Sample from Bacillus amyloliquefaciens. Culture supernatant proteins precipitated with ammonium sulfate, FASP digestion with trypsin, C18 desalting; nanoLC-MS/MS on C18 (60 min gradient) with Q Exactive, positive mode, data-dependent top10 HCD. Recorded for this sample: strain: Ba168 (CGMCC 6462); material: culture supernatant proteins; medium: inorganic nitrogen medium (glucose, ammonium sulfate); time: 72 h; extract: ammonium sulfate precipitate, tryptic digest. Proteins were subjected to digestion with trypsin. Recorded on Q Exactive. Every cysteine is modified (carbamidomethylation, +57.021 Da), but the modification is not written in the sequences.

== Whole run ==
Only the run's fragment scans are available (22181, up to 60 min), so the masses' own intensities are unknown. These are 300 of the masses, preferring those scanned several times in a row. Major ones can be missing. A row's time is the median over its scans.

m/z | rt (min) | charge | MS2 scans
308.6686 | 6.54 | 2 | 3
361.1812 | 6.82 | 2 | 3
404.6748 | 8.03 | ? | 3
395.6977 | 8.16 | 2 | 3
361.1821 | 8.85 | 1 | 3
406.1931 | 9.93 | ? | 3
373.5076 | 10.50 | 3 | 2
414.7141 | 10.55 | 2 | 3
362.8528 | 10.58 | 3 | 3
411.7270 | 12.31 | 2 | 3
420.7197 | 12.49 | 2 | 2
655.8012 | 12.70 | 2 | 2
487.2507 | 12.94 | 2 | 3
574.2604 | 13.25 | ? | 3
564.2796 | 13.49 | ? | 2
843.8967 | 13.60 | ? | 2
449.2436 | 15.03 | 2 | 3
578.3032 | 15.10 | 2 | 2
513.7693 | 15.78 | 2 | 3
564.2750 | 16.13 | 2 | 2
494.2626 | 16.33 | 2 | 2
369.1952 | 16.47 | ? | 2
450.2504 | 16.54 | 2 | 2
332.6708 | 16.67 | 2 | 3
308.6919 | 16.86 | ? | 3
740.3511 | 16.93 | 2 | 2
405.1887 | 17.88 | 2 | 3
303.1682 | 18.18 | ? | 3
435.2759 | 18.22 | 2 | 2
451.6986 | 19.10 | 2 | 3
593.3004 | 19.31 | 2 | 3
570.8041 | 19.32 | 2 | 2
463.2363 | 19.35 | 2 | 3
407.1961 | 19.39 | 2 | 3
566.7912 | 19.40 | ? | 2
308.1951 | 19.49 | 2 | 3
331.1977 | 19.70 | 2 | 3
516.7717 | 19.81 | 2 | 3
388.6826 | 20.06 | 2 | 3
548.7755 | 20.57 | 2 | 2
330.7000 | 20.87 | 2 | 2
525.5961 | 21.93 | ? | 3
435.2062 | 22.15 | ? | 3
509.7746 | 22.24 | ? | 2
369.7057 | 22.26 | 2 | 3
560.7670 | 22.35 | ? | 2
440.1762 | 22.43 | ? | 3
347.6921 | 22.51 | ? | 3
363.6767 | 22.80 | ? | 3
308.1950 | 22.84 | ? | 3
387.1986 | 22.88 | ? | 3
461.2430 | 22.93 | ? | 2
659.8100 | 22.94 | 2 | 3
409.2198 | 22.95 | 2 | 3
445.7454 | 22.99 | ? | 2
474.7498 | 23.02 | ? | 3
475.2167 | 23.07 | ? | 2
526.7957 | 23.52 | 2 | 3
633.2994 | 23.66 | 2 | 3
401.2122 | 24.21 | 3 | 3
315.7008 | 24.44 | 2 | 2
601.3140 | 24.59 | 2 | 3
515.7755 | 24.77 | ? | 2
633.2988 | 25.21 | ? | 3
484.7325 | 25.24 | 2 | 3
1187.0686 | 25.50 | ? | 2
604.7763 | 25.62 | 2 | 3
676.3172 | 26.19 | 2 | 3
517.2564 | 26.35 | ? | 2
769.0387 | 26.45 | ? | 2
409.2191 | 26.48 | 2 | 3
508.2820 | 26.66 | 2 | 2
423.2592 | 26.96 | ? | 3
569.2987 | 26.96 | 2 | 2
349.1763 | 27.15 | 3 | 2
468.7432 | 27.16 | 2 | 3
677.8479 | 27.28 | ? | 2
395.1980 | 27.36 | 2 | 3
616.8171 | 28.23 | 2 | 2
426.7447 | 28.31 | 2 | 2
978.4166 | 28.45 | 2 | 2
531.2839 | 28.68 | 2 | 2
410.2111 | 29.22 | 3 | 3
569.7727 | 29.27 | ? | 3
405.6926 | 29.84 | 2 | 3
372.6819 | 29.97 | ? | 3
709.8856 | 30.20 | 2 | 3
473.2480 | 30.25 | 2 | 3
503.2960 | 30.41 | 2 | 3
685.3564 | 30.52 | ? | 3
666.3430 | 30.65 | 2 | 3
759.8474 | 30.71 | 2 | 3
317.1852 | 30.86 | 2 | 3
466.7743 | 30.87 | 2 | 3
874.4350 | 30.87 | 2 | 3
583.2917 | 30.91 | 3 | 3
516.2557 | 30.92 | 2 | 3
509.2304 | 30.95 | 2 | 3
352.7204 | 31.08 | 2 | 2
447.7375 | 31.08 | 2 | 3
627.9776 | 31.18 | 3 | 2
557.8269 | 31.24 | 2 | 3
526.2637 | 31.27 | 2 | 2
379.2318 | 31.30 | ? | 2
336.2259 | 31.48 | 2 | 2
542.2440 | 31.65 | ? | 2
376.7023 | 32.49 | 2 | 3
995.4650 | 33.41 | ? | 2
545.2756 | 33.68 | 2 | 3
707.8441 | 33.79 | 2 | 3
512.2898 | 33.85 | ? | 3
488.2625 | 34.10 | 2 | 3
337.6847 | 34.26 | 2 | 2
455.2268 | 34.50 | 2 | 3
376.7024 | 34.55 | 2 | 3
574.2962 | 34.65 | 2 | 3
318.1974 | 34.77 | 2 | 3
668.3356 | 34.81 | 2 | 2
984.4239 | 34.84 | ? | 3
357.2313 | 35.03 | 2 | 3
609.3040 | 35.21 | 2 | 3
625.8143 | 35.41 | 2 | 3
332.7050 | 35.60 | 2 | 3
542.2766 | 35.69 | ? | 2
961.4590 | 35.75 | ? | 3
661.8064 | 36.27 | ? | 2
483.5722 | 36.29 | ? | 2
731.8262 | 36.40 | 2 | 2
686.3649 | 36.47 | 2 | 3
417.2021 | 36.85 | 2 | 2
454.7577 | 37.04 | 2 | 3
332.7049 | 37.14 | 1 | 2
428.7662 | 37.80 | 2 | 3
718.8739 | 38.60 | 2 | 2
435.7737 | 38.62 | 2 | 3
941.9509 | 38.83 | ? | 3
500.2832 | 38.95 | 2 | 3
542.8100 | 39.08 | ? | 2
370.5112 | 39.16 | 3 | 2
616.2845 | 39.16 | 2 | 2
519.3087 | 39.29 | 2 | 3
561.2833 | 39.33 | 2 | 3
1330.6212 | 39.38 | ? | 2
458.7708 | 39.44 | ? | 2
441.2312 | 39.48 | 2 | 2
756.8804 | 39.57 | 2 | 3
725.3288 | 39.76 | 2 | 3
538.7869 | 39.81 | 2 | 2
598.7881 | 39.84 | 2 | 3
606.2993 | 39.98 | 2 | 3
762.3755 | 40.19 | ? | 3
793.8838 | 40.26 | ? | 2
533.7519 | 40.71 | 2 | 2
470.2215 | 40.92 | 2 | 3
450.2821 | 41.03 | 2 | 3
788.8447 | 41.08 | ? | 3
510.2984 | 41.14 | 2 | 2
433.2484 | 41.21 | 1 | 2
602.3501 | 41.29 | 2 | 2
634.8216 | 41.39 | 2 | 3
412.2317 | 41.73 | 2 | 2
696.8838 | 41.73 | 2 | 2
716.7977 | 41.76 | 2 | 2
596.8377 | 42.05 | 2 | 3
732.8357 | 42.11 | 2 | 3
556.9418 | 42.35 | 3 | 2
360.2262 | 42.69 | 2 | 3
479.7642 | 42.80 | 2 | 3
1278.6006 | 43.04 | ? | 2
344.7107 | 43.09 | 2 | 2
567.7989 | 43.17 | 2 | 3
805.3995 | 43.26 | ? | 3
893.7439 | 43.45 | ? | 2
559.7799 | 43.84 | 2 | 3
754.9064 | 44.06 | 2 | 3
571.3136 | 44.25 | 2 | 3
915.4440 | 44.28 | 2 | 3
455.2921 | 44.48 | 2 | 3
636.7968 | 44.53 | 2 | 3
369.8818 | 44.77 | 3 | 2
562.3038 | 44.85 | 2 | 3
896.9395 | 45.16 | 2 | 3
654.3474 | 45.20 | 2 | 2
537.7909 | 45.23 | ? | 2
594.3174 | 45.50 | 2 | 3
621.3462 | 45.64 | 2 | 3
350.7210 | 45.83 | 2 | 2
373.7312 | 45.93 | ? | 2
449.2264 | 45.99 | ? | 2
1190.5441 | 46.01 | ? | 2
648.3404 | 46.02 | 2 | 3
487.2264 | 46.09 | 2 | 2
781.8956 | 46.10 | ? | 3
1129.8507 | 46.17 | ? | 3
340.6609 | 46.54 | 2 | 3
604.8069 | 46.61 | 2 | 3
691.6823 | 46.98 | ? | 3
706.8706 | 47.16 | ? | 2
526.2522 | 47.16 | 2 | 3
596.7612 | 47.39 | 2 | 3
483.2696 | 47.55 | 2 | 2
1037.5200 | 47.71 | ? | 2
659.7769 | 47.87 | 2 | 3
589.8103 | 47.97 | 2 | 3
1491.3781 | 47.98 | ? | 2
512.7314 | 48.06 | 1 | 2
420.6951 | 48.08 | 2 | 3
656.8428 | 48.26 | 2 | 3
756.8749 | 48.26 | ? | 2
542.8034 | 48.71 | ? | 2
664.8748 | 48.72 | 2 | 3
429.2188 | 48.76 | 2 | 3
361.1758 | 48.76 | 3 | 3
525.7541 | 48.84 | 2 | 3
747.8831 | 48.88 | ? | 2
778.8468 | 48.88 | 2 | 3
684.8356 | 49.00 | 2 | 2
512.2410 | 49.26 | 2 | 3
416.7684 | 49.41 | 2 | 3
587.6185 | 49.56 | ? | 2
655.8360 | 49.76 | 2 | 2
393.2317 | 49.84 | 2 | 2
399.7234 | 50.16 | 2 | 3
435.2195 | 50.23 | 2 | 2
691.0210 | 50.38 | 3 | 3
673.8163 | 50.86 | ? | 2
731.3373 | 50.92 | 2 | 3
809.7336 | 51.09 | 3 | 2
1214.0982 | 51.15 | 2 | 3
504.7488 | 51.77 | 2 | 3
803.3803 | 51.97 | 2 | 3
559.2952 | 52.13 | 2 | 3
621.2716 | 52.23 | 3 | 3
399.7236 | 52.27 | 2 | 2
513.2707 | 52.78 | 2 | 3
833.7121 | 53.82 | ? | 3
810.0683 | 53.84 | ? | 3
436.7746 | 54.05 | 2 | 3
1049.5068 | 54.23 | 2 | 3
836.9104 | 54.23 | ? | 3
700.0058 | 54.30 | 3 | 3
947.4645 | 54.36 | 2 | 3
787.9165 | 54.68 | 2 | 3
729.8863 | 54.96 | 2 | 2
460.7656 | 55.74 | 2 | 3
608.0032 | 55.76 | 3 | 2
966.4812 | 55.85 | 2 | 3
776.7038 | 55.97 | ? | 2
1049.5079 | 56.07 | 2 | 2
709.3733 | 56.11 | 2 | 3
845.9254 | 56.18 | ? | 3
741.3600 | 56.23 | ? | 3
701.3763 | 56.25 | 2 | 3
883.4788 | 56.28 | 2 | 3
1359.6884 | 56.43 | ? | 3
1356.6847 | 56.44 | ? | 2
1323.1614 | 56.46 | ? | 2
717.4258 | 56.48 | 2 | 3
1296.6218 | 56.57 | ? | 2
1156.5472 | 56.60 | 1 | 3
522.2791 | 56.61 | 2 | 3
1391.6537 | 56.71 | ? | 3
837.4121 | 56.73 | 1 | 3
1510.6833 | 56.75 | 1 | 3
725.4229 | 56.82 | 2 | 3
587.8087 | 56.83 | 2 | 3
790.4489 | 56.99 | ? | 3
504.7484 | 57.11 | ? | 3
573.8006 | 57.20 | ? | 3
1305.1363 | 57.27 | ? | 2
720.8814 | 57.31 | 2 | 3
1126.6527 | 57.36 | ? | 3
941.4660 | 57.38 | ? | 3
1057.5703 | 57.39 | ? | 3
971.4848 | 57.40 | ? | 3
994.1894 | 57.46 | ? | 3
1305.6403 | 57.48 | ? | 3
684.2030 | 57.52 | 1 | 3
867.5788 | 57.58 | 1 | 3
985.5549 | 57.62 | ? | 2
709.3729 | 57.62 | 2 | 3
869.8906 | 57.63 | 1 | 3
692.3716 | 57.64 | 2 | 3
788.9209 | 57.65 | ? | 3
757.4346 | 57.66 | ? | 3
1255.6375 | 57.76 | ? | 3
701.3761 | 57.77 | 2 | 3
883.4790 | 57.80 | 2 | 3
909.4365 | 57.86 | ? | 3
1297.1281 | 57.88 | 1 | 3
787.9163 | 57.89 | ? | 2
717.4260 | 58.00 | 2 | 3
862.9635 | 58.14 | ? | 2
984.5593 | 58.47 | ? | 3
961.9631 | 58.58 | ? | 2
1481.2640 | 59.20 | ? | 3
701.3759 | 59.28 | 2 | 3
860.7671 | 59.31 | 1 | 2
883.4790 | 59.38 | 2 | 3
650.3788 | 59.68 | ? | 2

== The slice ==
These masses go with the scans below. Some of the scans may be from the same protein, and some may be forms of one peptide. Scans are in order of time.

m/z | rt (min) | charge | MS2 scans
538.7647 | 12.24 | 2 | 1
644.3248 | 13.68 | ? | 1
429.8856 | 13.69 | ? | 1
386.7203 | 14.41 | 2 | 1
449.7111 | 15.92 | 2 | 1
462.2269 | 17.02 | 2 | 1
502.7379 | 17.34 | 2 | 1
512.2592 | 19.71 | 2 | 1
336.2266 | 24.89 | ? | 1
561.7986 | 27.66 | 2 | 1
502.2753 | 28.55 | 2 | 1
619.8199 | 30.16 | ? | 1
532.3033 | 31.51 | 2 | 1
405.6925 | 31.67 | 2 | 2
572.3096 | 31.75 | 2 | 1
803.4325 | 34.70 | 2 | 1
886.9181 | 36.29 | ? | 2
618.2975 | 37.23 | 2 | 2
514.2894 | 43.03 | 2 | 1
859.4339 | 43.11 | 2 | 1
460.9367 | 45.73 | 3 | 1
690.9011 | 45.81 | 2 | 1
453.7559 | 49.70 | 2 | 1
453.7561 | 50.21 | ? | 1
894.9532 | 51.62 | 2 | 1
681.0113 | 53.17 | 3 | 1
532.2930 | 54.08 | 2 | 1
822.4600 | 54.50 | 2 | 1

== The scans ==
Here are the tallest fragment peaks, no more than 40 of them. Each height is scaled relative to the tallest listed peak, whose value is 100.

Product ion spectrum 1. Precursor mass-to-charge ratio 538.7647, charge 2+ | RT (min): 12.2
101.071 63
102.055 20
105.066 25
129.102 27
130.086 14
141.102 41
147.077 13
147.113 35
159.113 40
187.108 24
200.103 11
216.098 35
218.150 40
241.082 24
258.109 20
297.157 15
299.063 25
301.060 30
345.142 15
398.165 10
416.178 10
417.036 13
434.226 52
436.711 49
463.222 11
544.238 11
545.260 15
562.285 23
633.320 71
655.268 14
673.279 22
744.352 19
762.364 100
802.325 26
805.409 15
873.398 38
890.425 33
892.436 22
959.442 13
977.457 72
Explained peaks:
mz,ion
101.071,imm Q
102.055,imm E
129.102,y1-H2O+
130.086,y1-NH3+
147.113,y1+
159.113,a2+
187.108,b2+
200.103,AQ internal
216.098,SQ internal
218.150,y2+
258.109,QE internal
297.157,b3-H2O+
345.142,SQE internal
416.178,SQEA internal
434.226,y4+
436.711,y8-H2O++
545.260,y5-NH3+
562.285,y5+
633.320,y6+
744.352,y7-H2O+
762.364,y7+
873.398,y8-NH3+
890.425,y8+
959.442,y9-H2O+
977.457,y9+
Proposed sequence: VSQEAQSEAK
Probability: 0.99
Alternatives: none in contention

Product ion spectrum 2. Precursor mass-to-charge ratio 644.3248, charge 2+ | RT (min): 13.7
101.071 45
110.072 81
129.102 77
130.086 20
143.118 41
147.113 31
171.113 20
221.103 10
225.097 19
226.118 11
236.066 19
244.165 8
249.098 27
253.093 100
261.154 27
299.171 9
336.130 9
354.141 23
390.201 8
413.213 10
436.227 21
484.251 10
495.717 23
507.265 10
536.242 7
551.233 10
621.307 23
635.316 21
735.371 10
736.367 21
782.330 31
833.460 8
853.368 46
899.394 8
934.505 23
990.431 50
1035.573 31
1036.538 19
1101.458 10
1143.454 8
Explained peaks:
mz,ion
110.072,imm H
129.102,y1-H2O+
130.086,y1-NH3+
147.113,y1+
225.097,a2+
253.093,b2+
336.130,b3-H2O+
354.141,b3+
413.213,y3+
484.251,y4+
536.242,b5-H2O+
621.307,y5+
635.316,parent-H2O++
833.460,y7+
934.505,y8+
1035.573,y9+
Proposed sequence: DHTTVIHAHEK
Probability: 0.99
Alternatives: none in contention

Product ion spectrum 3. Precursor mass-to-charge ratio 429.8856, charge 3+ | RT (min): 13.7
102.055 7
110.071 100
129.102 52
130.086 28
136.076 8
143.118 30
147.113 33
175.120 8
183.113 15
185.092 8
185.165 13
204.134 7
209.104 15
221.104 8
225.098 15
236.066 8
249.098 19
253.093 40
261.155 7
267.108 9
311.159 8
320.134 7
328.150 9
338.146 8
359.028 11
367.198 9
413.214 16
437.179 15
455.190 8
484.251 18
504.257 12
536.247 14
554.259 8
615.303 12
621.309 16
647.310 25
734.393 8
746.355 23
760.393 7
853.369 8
The same neutral mass as scan 2, at another charge and at about the same time. The peaks in common include that scan's b2+, y1+, y3+, y4+ and y5+.
Explained peaks:
mz,ion
102.055,imm E
110.071,imm H
129.102,y1-H2O+
130.086,y1-NH3+
147.113,y1+
209.104,HA internal
225.098,a2+
249.098,HE-H2O internal
253.093,b2+
267.108,HE internal
311.159,y5++
320.134,AHE-H2O internal
338.146,AHE internal
413.214,y3+
437.179,b4-H2O+
455.190,b4+
484.251,y4+
536.247,b5-H2O+
554.259,b5+
621.309,y5+
734.393,y6+
Proposed sequence: DHTTVIHAHEK
Probability: 0.99
Alternatives: none in contention

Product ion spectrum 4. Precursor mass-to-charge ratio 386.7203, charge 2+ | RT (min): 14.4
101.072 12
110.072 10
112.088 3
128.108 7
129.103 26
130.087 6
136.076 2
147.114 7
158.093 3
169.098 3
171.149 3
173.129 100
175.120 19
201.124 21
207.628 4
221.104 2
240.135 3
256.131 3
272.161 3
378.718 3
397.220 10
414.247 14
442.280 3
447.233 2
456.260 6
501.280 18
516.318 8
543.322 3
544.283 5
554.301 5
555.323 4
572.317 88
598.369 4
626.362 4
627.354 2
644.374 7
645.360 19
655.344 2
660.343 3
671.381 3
Explained peaks:
mz,ion
112.088,imm R-NH3
158.093,y1-NH3+
169.098,PA internal
173.129,a2+
175.120,y1+
201.124,b2+
207.628,y4++
240.135,PAA internal
256.131,ASP internal
272.161,b3+
397.220,y4-NH3+
414.247,y4+
501.280,y5+
554.301,y6-H2O+
572.317,y6+
671.381,y7+
Proposed sequence: TVASPAAR
Probability: 0.99
Alternatives: none in contention

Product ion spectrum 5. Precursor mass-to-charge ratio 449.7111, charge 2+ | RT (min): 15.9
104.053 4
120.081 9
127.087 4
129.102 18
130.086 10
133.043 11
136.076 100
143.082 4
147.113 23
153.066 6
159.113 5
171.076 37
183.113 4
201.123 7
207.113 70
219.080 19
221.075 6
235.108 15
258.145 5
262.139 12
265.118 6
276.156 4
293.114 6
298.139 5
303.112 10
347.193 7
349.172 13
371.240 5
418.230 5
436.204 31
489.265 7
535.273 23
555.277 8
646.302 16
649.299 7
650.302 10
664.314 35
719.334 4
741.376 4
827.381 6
Explained peaks:
mz,ion
129.102,y1-H2O+
130.086,y1-NH3+
136.076,imm Y
147.113,y1+
207.113,a2+
235.108,b2+
262.139,y2+
265.118,YE-CO internal
293.114,YE internal
349.172,y3+
436.204,y4+
535.273,y5+
646.302,y6-H2O+
664.314,y6+
827.381,y7+
Proposed sequence: AYEVSSDK
Probability: 0.99
Alternatives: none in contention
Apparently also in the isolation window: DMCAAAEK (2+), giving y2+ 276.156, y3+ 347.193, y4+ 418.230, y5+ 489.265, y6+ 649.299

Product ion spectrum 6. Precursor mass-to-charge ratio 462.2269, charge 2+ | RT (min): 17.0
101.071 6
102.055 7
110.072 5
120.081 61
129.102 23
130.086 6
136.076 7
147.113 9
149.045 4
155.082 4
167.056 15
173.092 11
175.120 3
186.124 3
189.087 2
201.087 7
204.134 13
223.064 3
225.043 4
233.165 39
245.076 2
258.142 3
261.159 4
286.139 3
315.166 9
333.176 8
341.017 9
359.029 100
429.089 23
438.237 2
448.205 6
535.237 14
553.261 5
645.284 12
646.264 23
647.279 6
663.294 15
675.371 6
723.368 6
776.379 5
Explained peaks:
mz,ion
101.071,imm Q
102.055,imm E
120.081,imm F
129.102,y1-H2O+
130.086,y1-NH3+
147.113,y1+
186.124,y2-H2O+
204.134,y2+
233.165,a2+
245.076,DE internal
261.159,b2+
315.166,y3-H2O+
333.176,y3+
448.205,y4+
535.237,y5+
645.284,y6-H2O+
646.264,y6-NH3+
663.294,y6+
776.379,y7+
Proposed sequence: FIQSDEGK
Probability: 0.99
Alternatives: none in contention

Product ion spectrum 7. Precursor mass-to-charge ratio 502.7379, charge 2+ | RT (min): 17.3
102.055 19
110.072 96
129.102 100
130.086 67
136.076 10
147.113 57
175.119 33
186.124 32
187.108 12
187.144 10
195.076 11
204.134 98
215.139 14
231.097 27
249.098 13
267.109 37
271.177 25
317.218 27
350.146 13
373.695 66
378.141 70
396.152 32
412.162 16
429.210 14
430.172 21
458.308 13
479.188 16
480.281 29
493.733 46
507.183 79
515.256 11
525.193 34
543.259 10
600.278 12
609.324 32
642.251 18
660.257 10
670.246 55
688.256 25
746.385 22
Explained peaks:
mz,ion
102.055,a1+
110.072,imm H
129.102,y1-H2O+
130.086,y1-NH3+
136.076,imm Y
147.113,y1+
186.124,y2-H2O+
187.108,y2-NH3+
204.134,y2+
231.097,a2+
249.098,EH-H2O internal
267.109,EH internal
317.218,y3+
373.695,y6++
378.141,b3-H2O+
396.152,b3+
412.162,HEY-H2O internal
429.210,y7-H2O++
430.172,HEY internal
480.281,y4+
493.733,parent-H2O++
507.183,b4-H2O+
525.193,b4+
543.259,HEYL internal
609.324,y5+
670.246,b5-H2O+
688.256,b5+
746.385,y6+
Proposed sequence: EEHEYLGK
Probability: 0.99
Alternatives: none in contention

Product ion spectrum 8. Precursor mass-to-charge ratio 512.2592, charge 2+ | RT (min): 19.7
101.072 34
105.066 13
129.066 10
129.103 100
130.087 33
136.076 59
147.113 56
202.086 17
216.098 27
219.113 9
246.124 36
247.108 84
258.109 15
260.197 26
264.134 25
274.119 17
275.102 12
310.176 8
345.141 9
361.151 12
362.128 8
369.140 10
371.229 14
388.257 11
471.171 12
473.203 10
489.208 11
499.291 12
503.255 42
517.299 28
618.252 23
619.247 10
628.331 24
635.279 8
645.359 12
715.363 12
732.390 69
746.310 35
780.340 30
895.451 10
Explained peaks:
mz,ion
101.072,a1+
129.103,y1-H2O+
130.087,y1-NH3+
136.076,imm Y
147.113,y1+
216.098,SQ internal
258.109,QE internal
260.197,y2+
264.134,a2+
274.119,b2-H2O+
275.102,b2-NH3+
345.141,SQE internal
361.151,b3-H2O+
371.229,y3-NH3+
388.257,y3+
473.203,SQEQ internal
489.208,b4-H2O+
499.291,y4-H2O+
503.255,parent-H2O++
517.299,y4+
618.252,b5-H2O+
628.331,y5-NH3+
645.359,y5+
715.363,y6-NH3+
732.390,y6+
746.310,b6-H2O+
895.451,y7+
Proposed sequence: QYSQEQLK
Probability: 0.99
Alternatives: none in contention

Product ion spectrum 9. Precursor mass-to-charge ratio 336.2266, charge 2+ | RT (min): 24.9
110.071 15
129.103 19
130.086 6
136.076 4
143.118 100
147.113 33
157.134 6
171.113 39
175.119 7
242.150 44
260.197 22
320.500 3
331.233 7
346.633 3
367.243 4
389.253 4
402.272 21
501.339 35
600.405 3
Explained peaks:
mz,ion
129.103,y1-H2O+
130.086,y1-NH3+
143.118,a2+
147.113,y1+
171.113,b2+
242.150,VAA internal
260.197,y2+
331.233,y3+
402.272,y4+
501.339,y5+
600.405,y6+
Proposed sequence: AVVAALK
Probability: 0.99
Alternatives: none in contention

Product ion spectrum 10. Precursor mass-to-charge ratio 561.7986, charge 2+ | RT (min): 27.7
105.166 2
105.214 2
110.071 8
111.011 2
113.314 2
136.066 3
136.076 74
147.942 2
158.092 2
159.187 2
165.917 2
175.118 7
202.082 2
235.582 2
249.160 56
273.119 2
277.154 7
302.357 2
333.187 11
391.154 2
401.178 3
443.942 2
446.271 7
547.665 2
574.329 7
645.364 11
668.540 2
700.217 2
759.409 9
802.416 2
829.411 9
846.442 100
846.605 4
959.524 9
Explained peaks:
mz,ion
136.076,imm Y
158.092,y1-NH3+
175.118,y1+
202.082,SN internal
249.160,a2+
273.119,SNA internal
277.154,b2+
333.187,y3+
401.178,SNAQ internal
446.271,y4+
574.329,y5+
645.364,y6+
759.409,y7+
829.411,b8-H2O+
846.442,y8+
959.524,y9+
Proposed sequence: YISNAQIGTR
Probability: 0.99
Alternatives: none in contention

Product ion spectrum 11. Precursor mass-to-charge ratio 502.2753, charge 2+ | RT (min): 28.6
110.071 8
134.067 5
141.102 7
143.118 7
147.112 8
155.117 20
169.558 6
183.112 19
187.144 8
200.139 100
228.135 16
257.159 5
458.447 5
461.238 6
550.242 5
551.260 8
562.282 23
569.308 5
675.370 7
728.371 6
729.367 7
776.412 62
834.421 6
Explained peaks:
mz,ion
147.112,y1+
200.139,a2+
228.135,b2+
257.159,y2-H2O+
461.238,y4+
562.282,y5+
675.370,y6+
729.367,b7+
776.412,y7+
Proposed sequence: NITLTDAQK
Probability: 0.99
Alternatives: none in contention

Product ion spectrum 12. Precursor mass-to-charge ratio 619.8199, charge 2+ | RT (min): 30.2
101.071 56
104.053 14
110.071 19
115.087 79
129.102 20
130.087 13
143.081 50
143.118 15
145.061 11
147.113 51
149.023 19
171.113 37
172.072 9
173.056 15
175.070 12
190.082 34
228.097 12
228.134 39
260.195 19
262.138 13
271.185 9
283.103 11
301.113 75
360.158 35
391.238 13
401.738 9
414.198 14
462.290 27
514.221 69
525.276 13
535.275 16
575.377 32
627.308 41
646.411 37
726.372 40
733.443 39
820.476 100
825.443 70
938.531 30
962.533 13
Explained peaks:
mz,ion
101.071,imm Q
110.071,imm H
129.102,y1-H2O+
130.087,y1-NH3+
145.061,a2+
147.113,y1+
173.056,b2+
262.138,y2+
283.103,b3-H2O+
301.113,b3+
414.198,b4+
514.221,y4+
525.276,y9-NH3++
627.308,y5+
726.372,y6+
825.443,y7+
938.531,y8+
Proposed sequence: DGQIVVIHDDK
Probability: 0.99
Alternatives: none in contention

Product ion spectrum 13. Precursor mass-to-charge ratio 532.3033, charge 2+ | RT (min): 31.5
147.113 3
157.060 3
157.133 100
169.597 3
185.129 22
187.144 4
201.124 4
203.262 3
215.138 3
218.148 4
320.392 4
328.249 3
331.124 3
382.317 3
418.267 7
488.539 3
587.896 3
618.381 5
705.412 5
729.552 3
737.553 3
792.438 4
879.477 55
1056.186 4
Explained peaks:
mz,ion
147.113,y1+
157.133,a2+
185.129,b2+
187.144,IT-CO internal
201.124,y2-NH3+
215.138,IT internal
218.148,y2+
418.267,y4+
618.381,y6+
705.412,y7+
792.438,y8+
879.477,y9+
Proposed sequence: AISSSSITVAK
Probability: 0.99
Alternatives: none in contention

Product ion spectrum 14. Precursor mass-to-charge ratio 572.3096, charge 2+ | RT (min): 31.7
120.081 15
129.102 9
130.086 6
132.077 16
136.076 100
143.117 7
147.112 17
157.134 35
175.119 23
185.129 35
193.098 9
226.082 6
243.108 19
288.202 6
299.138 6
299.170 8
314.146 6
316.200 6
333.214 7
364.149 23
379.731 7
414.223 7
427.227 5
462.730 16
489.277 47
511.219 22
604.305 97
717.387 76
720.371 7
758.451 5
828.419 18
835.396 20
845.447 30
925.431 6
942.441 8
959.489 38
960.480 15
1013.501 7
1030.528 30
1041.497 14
Explained peaks:
mz,ion
157.134,a2+
175.119,y1+
185.129,b2+
243.108,NQ internal
288.202,y2+
299.170,b3+
314.146,ANQ internal
414.223,y7-H2O++
427.227,b4+
489.277,y4+
604.305,y5+
717.387,y6+
828.419,y7-NH3+
845.447,y7+
959.489,y8+
1013.501,y9-NH3+
1030.528,y9+
Proposed sequence: IANQIDSNIR
Probability: 0.99
Alternatives: none in contention

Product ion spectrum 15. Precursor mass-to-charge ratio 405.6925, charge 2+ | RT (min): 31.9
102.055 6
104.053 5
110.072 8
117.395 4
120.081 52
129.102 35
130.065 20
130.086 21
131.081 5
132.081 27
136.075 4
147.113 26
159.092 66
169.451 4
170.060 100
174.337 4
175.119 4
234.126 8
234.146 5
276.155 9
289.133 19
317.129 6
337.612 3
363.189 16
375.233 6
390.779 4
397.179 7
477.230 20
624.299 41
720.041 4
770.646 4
Explained peaks: no assignments
Proposed sequence: no peptide assigned

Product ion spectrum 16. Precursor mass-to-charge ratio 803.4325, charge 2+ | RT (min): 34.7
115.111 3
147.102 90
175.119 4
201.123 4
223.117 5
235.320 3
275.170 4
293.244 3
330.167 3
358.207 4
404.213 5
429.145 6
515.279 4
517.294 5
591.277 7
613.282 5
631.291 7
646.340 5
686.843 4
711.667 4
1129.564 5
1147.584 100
Explained peaks: no assignments
Proposed sequence: no reliable match

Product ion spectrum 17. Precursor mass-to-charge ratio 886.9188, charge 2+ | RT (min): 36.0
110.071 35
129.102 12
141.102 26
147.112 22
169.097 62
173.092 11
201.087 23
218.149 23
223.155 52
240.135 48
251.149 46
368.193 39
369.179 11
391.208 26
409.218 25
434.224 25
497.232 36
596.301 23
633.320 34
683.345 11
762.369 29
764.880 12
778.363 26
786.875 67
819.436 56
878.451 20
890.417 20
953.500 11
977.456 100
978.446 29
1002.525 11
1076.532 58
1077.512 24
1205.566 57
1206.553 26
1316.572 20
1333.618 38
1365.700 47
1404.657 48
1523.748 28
Relative to scan 1, this peptide measures about 696.31 Da heavier. Shared peaks include that scan's y1+, y2+, y4+, y6+, y7+, y8+ and y9+.
Explained peaks:
mz,ion
129.102,y1-H2O+
141.102,PA-CO internal
147.112,y1+
169.097,PA internal
173.092,a2+
201.087,b2+
218.149,y2+
240.135,PAA internal
368.193,PAAQ internal
369.179,b4+
434.224,y4+
497.232,PAAQE internal
596.301,PAAQEV internal
633.320,y6+
762.369,y7+
778.363,b8-H2O+
786.875,y15++
890.417,y8+
977.456,y9+
1076.532,y10+
1205.566,y11+
1333.618,y12+
1404.657,y13+
Proposed sequence: AEPAAQEVSQEAQSEAK
Probability: 0.99
Alternatives: none in contention

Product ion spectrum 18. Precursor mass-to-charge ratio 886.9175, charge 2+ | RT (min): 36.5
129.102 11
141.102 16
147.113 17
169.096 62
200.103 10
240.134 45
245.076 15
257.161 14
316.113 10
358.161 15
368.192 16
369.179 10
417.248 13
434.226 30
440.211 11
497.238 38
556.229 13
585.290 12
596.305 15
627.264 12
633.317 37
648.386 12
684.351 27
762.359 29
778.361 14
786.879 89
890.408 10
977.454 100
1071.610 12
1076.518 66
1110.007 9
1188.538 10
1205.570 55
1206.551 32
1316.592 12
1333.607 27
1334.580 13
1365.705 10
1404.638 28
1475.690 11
Same precursor as scan 17. The peaks in common include that scan's y7+, y8+, y9+, y10+, y11+, y12+, y13+ and y15++.
Explained peaks:
mz,ion
129.102,y1-H2O+
141.102,PA-CO internal
147.113,y1+
169.096,PA internal
200.103,AQ internal
240.134,PAA internal
368.192,PAAQ internal
369.179,b4+
434.226,y4+
440.211,b5+
596.305,PAAQEV internal
633.317,y6+
762.359,y7+
778.361,b8-H2O+
786.879,y15++
890.408,y8+
977.454,y9+
1076.518,y10+
1188.538,y11-NH3+
1205.570,y11+
1316.592,y12-NH3+
1333.607,y12+
1404.638,y13+
1475.690,y14+
Proposed sequence: AEPAAQEVSQEAQSEAK
Probability: 0.99
Alternatives: none in contention

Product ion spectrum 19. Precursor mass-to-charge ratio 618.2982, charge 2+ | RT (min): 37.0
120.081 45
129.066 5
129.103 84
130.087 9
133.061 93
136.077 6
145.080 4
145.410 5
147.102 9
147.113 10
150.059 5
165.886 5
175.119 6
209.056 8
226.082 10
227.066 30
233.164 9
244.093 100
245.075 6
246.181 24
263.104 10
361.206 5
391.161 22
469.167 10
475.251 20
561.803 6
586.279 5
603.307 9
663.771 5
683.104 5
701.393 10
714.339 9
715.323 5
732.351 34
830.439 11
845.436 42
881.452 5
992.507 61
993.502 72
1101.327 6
Explained peaks:
mz,ion
120.081,imm F
129.103,y1-H2O+
130.087,y1-NH3+
147.113,y1+
226.082,b2-H2O+
227.066,b2-NH3+
244.093,b2+
246.181,y2+
361.206,y3+
391.161,b3+
475.251,y4+
586.279,y5-NH3+
603.307,y5+
714.339,y6-H2O+
715.323,y6-NH3+
732.351,y6+
845.436,y7+
992.507,y8+
993.502,y8+ isotope
Proposed sequence: DQFLEQNDVK
Probability: 0.99
Alternatives: none in contention

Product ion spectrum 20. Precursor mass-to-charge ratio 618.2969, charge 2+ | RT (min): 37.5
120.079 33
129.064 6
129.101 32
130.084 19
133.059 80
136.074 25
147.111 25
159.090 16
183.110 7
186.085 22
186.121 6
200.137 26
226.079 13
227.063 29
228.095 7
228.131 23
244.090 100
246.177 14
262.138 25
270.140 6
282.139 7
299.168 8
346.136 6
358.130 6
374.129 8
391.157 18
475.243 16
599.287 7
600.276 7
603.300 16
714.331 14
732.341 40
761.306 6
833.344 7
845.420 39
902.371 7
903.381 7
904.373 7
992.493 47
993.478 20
Same precursor as scan 19. Shared peaks include scan 19's b3+, y1+, y2+, y4+, y5+, y6+, y7+ and y8+.
Explained peaks:
mz,ion
120.079,imm F
129.101,y1-H2O+
130.084,y1-NH3+
147.111,y1+
226.079,b2-H2O+
227.063,b2-NH3+
244.090,b2+
246.177,y2+
358.130,QND internal
374.129,b3-NH3+
391.157,b3+
475.243,y4+
603.300,y5+
714.331,y6-H2O+
732.341,y6+
845.420,y7+
992.493,y8+
Proposed sequence: DQFLEQNDVK
Probability: 0.99
Alternatives: none in contention

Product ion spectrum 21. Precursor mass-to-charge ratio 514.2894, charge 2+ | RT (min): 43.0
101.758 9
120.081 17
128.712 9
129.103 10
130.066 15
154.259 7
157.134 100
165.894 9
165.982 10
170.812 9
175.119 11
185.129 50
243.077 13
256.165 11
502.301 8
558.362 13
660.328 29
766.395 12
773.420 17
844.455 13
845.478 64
Explained peaks: no assignments
Proposed sequence: none found

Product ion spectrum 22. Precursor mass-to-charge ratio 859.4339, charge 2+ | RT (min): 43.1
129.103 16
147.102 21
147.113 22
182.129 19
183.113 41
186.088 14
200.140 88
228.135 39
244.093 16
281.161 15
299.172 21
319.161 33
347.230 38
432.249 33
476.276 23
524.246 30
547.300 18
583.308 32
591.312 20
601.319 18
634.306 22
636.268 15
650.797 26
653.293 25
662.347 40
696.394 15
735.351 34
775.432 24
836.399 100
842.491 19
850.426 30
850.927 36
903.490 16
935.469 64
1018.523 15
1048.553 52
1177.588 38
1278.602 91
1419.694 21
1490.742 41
Explained peaks:
mz,ion
129.103,y1-H2O+
147.113,y1+
186.088,AN internal
200.140,a2+
228.135,b2+
281.161,b3-H2O+
299.172,b3+
319.161,y3+
432.249,y4+
524.246,b5-NH3+
634.306,y6+
653.293,b6-NH3+
735.351,y7+
836.399,y8+
850.426,parent-H2O++
850.927,parent-NH3++
935.469,y9+
1048.553,y10+
1177.588,y11+
1419.694,y13+
1490.742,y14+
Proposed sequence: QVANQELVTTSN(deam)LGDK
Probability: 0.98
Alternatives: none in contention

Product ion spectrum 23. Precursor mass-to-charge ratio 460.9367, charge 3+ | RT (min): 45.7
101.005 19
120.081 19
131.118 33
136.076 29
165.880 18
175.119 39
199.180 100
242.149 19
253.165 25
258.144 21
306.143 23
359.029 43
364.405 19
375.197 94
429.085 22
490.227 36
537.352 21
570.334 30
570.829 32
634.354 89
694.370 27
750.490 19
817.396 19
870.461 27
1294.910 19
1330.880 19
Explained peaks:
mz,ion
175.119,y1+
242.149,b2+
375.197,y3+
490.227,y4+
570.334,y10++
634.354,y11++
870.461,y8+
Proposed sequence: IQLRPVAIDAER
Probability: 0.99
Alternatives: none in contention

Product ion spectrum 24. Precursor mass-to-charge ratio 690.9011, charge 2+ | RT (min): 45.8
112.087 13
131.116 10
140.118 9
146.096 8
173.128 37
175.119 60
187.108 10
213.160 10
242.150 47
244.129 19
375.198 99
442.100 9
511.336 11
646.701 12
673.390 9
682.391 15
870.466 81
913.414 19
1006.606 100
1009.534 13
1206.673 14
The same neutral mass as scan 23, at another charge and at about the same time. The peaks in common include that scan's b2+, y1+, y3+ and y8+.
Explained peaks:
mz,ion
112.087,imm R-NH3
175.119,y1+
242.150,b2+
375.198,y3+
511.336,b4+
682.391,parent-NH3++
870.466,y8+
1006.606,b9+
1009.534,y9-NH3+
1206.673,b11+
Proposed sequence: IQLRPVAIDAER
Probability: 0.90
Alternatives: none in contention

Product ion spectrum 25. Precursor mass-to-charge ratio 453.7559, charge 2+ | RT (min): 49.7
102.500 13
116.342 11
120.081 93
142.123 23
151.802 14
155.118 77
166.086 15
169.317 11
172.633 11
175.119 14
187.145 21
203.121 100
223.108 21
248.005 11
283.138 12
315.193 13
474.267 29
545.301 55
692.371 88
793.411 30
Explained peaks:
mz,ion
120.081,imm F
175.119,y1+
187.145,a2+
474.267,y4+
545.301,y5+
692.371,y6+
793.411,y7+
Proposed sequence: LTFAGIER
Probability: 0.99
Alternatives: none in contention

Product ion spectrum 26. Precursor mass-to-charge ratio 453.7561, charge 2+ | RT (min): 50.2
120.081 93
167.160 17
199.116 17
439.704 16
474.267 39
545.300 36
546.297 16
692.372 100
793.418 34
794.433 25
Same precursor as scan 25. Shared peaks include that scan's y4+, y5+, y6+ and y7+.
Explained peaks:
mz,ion
120.081,imm F
474.267,y4+
545.300,y5+
692.372,y6+
793.418,y7+
Proposed sequence: LTFAGIER
Probability: 0.99
Alternatives: none in contention

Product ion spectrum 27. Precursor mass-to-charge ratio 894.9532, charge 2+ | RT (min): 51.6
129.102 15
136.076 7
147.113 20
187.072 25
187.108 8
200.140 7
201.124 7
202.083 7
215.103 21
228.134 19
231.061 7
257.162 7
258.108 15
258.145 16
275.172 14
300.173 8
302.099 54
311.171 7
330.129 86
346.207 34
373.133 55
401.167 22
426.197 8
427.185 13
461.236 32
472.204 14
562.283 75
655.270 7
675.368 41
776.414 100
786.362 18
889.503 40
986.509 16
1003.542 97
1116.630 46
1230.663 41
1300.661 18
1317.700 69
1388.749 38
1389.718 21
Compared with scan 11, the neutral mass is about 785.36 Da heavier. Shared peaks include scan 11's y1+, y4+, y5+, y6+ and y7+.
Explained peaks:
mz,ion
129.102,y1-H2O+
147.113,y1+
187.072,DA internal
187.108,a2+
200.140,NL-CO internal
202.083,SN internal
215.103,b2+
228.134,NL internal
231.061,DD internal
257.162,y2-H2O+
258.108,DAA internal
258.145,y2-NH3+
275.172,y2+
302.099,DDA internal
330.129,b3+
346.207,y3+
373.133,DDAA internal
401.167,b4+
461.236,y4+
472.204,b5+
562.283,y5+
655.270,b7-H2O+
675.368,y6+
776.414,y7+
786.362,b8+
889.503,y8+
986.509,y9-NH3+
1003.542,y9+
1116.630,y10+
1230.663,y11+
1317.700,y12+
1388.749,y13+
Proposed sequence: VDDAASNLNITLTDAQK
Probability: 0.99
Alternatives: none in contention

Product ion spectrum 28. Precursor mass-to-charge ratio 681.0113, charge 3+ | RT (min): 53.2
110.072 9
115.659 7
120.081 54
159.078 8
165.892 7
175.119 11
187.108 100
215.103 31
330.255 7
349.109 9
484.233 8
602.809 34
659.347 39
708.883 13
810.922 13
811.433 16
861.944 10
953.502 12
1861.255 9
Explained peaks: no assignments
Proposed sequence: unidentified

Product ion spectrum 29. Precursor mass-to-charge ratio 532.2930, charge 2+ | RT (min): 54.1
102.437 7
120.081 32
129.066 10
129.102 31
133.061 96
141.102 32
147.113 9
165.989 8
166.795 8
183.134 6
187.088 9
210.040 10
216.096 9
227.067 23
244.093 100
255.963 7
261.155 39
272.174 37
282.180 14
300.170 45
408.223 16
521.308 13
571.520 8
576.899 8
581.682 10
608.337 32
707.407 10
Explained peaks:
mz,ion
120.081,imm F
129.102,y1-H2O+
147.113,y1+
216.096,a2+
227.067,b2-NH3+
244.093,b2+
261.155,y2+
408.223,y3+
521.308,y4+
608.337,y5+
707.407,y6+
Proposed sequence: DQLVSLFNK
Probability: 0.99
Alternatives: none in contention

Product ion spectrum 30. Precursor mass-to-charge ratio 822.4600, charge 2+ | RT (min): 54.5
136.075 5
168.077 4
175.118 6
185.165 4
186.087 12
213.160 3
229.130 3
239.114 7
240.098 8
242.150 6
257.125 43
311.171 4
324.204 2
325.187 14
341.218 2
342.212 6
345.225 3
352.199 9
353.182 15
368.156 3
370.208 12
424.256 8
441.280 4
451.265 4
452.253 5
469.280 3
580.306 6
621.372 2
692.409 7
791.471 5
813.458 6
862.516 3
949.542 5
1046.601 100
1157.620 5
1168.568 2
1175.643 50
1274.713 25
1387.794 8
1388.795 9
Explained peaks: no assignments
Proposed sequence: unknown

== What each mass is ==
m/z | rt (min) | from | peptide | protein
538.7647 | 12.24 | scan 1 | VSQEAQSEAK | odhB
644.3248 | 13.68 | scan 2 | DHTTVIHAHEK | dnaA
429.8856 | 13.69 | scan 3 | DHTTVIHAHEK | dnaA
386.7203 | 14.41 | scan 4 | TVASPAAR | a variant or close relative of odhB
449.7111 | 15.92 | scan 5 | AYEVSSDK | DUF1002 domain-containing protein (A0AAP3YB83)
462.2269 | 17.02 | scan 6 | FIQSDEGK | DUF1002 domain-containing protein (A0AAP3YB83)
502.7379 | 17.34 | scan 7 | EEHEYLGK | DUF1002 domain-containing protein (A0AAP3YB83)
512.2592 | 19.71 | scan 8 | QYSQEQLK | rpoE
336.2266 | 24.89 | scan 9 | AVVAALK | odhB
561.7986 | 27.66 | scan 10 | YISNAQIGTR | DUF1002 domain-containing protein (A0AAP3YB83)
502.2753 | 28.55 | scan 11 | NITLTDAQK | DUF1002 domain-containing protein (A0AAP3YB83)
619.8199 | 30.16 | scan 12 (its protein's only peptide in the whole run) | DGQIVVIHDDK | Glycerophosphodiester phosphodiesterase family protein (A0AAP4DII8) (rests on one peptide)
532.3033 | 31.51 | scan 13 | AISSSSITVAK | DUF1002 domain-containing protein (A0AAP3YB83)
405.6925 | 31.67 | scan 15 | unknown | -
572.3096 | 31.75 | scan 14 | IANQIDSNIR | dnaA
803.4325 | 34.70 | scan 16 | unknown | -
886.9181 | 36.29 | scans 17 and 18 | AEPAAQEVSQEAQSEAK | odhB
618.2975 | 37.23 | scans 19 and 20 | DQFLEQNDVK | odhB
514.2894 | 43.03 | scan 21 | unknown | -
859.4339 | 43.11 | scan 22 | QVANQELVTTSN(deam)LGDK | DUF1002 domain-containing protein (A0AAP3YB83)
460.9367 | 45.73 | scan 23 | IQLRPVAIDAER | odhB
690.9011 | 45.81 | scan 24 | IQLRPVAIDAER | odhB
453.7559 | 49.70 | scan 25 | LTFAGIER | odhB
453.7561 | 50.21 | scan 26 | LTFAGIER | odhB
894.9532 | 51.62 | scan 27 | VDDAASNLNITLTDAQK | DUF1002 domain-containing protein (A0AAP3YB83)
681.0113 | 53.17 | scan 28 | unknown | -
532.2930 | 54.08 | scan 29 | DQLVSLFNK | DUF1002 domain-containing protein (A0AAP3YB83)
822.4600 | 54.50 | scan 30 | unknown | -

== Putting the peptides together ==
- Scans 1, 4, 9, 17, 18, 19, 20, 23, 24, 25 and 26: 7 peptides of Dihydrolipoyllysine-residue succinyltransferase component of 2-oxoglutarate dehydrogenase complex (odhB, A0AAP3YAN4) or of its close relatives.
- Scans 2, 3 and 14: 2 peptides of Chromosomal replication initiator protein DnaA (dnaA, A0A9Q3QIG3). These scans cover residues 304-313 and 413-423 of its 446 residues.
- Scans 5, 6, 7, 10, 11, 13, 22, 27 and 29: 9 peptides of DUF1002 domain-containing protein (PV946_01620, A0AAP3YB83). These scans cover residues 66-94, 148-155, 163-178, 211-236 and 261-268 of its 299 residues.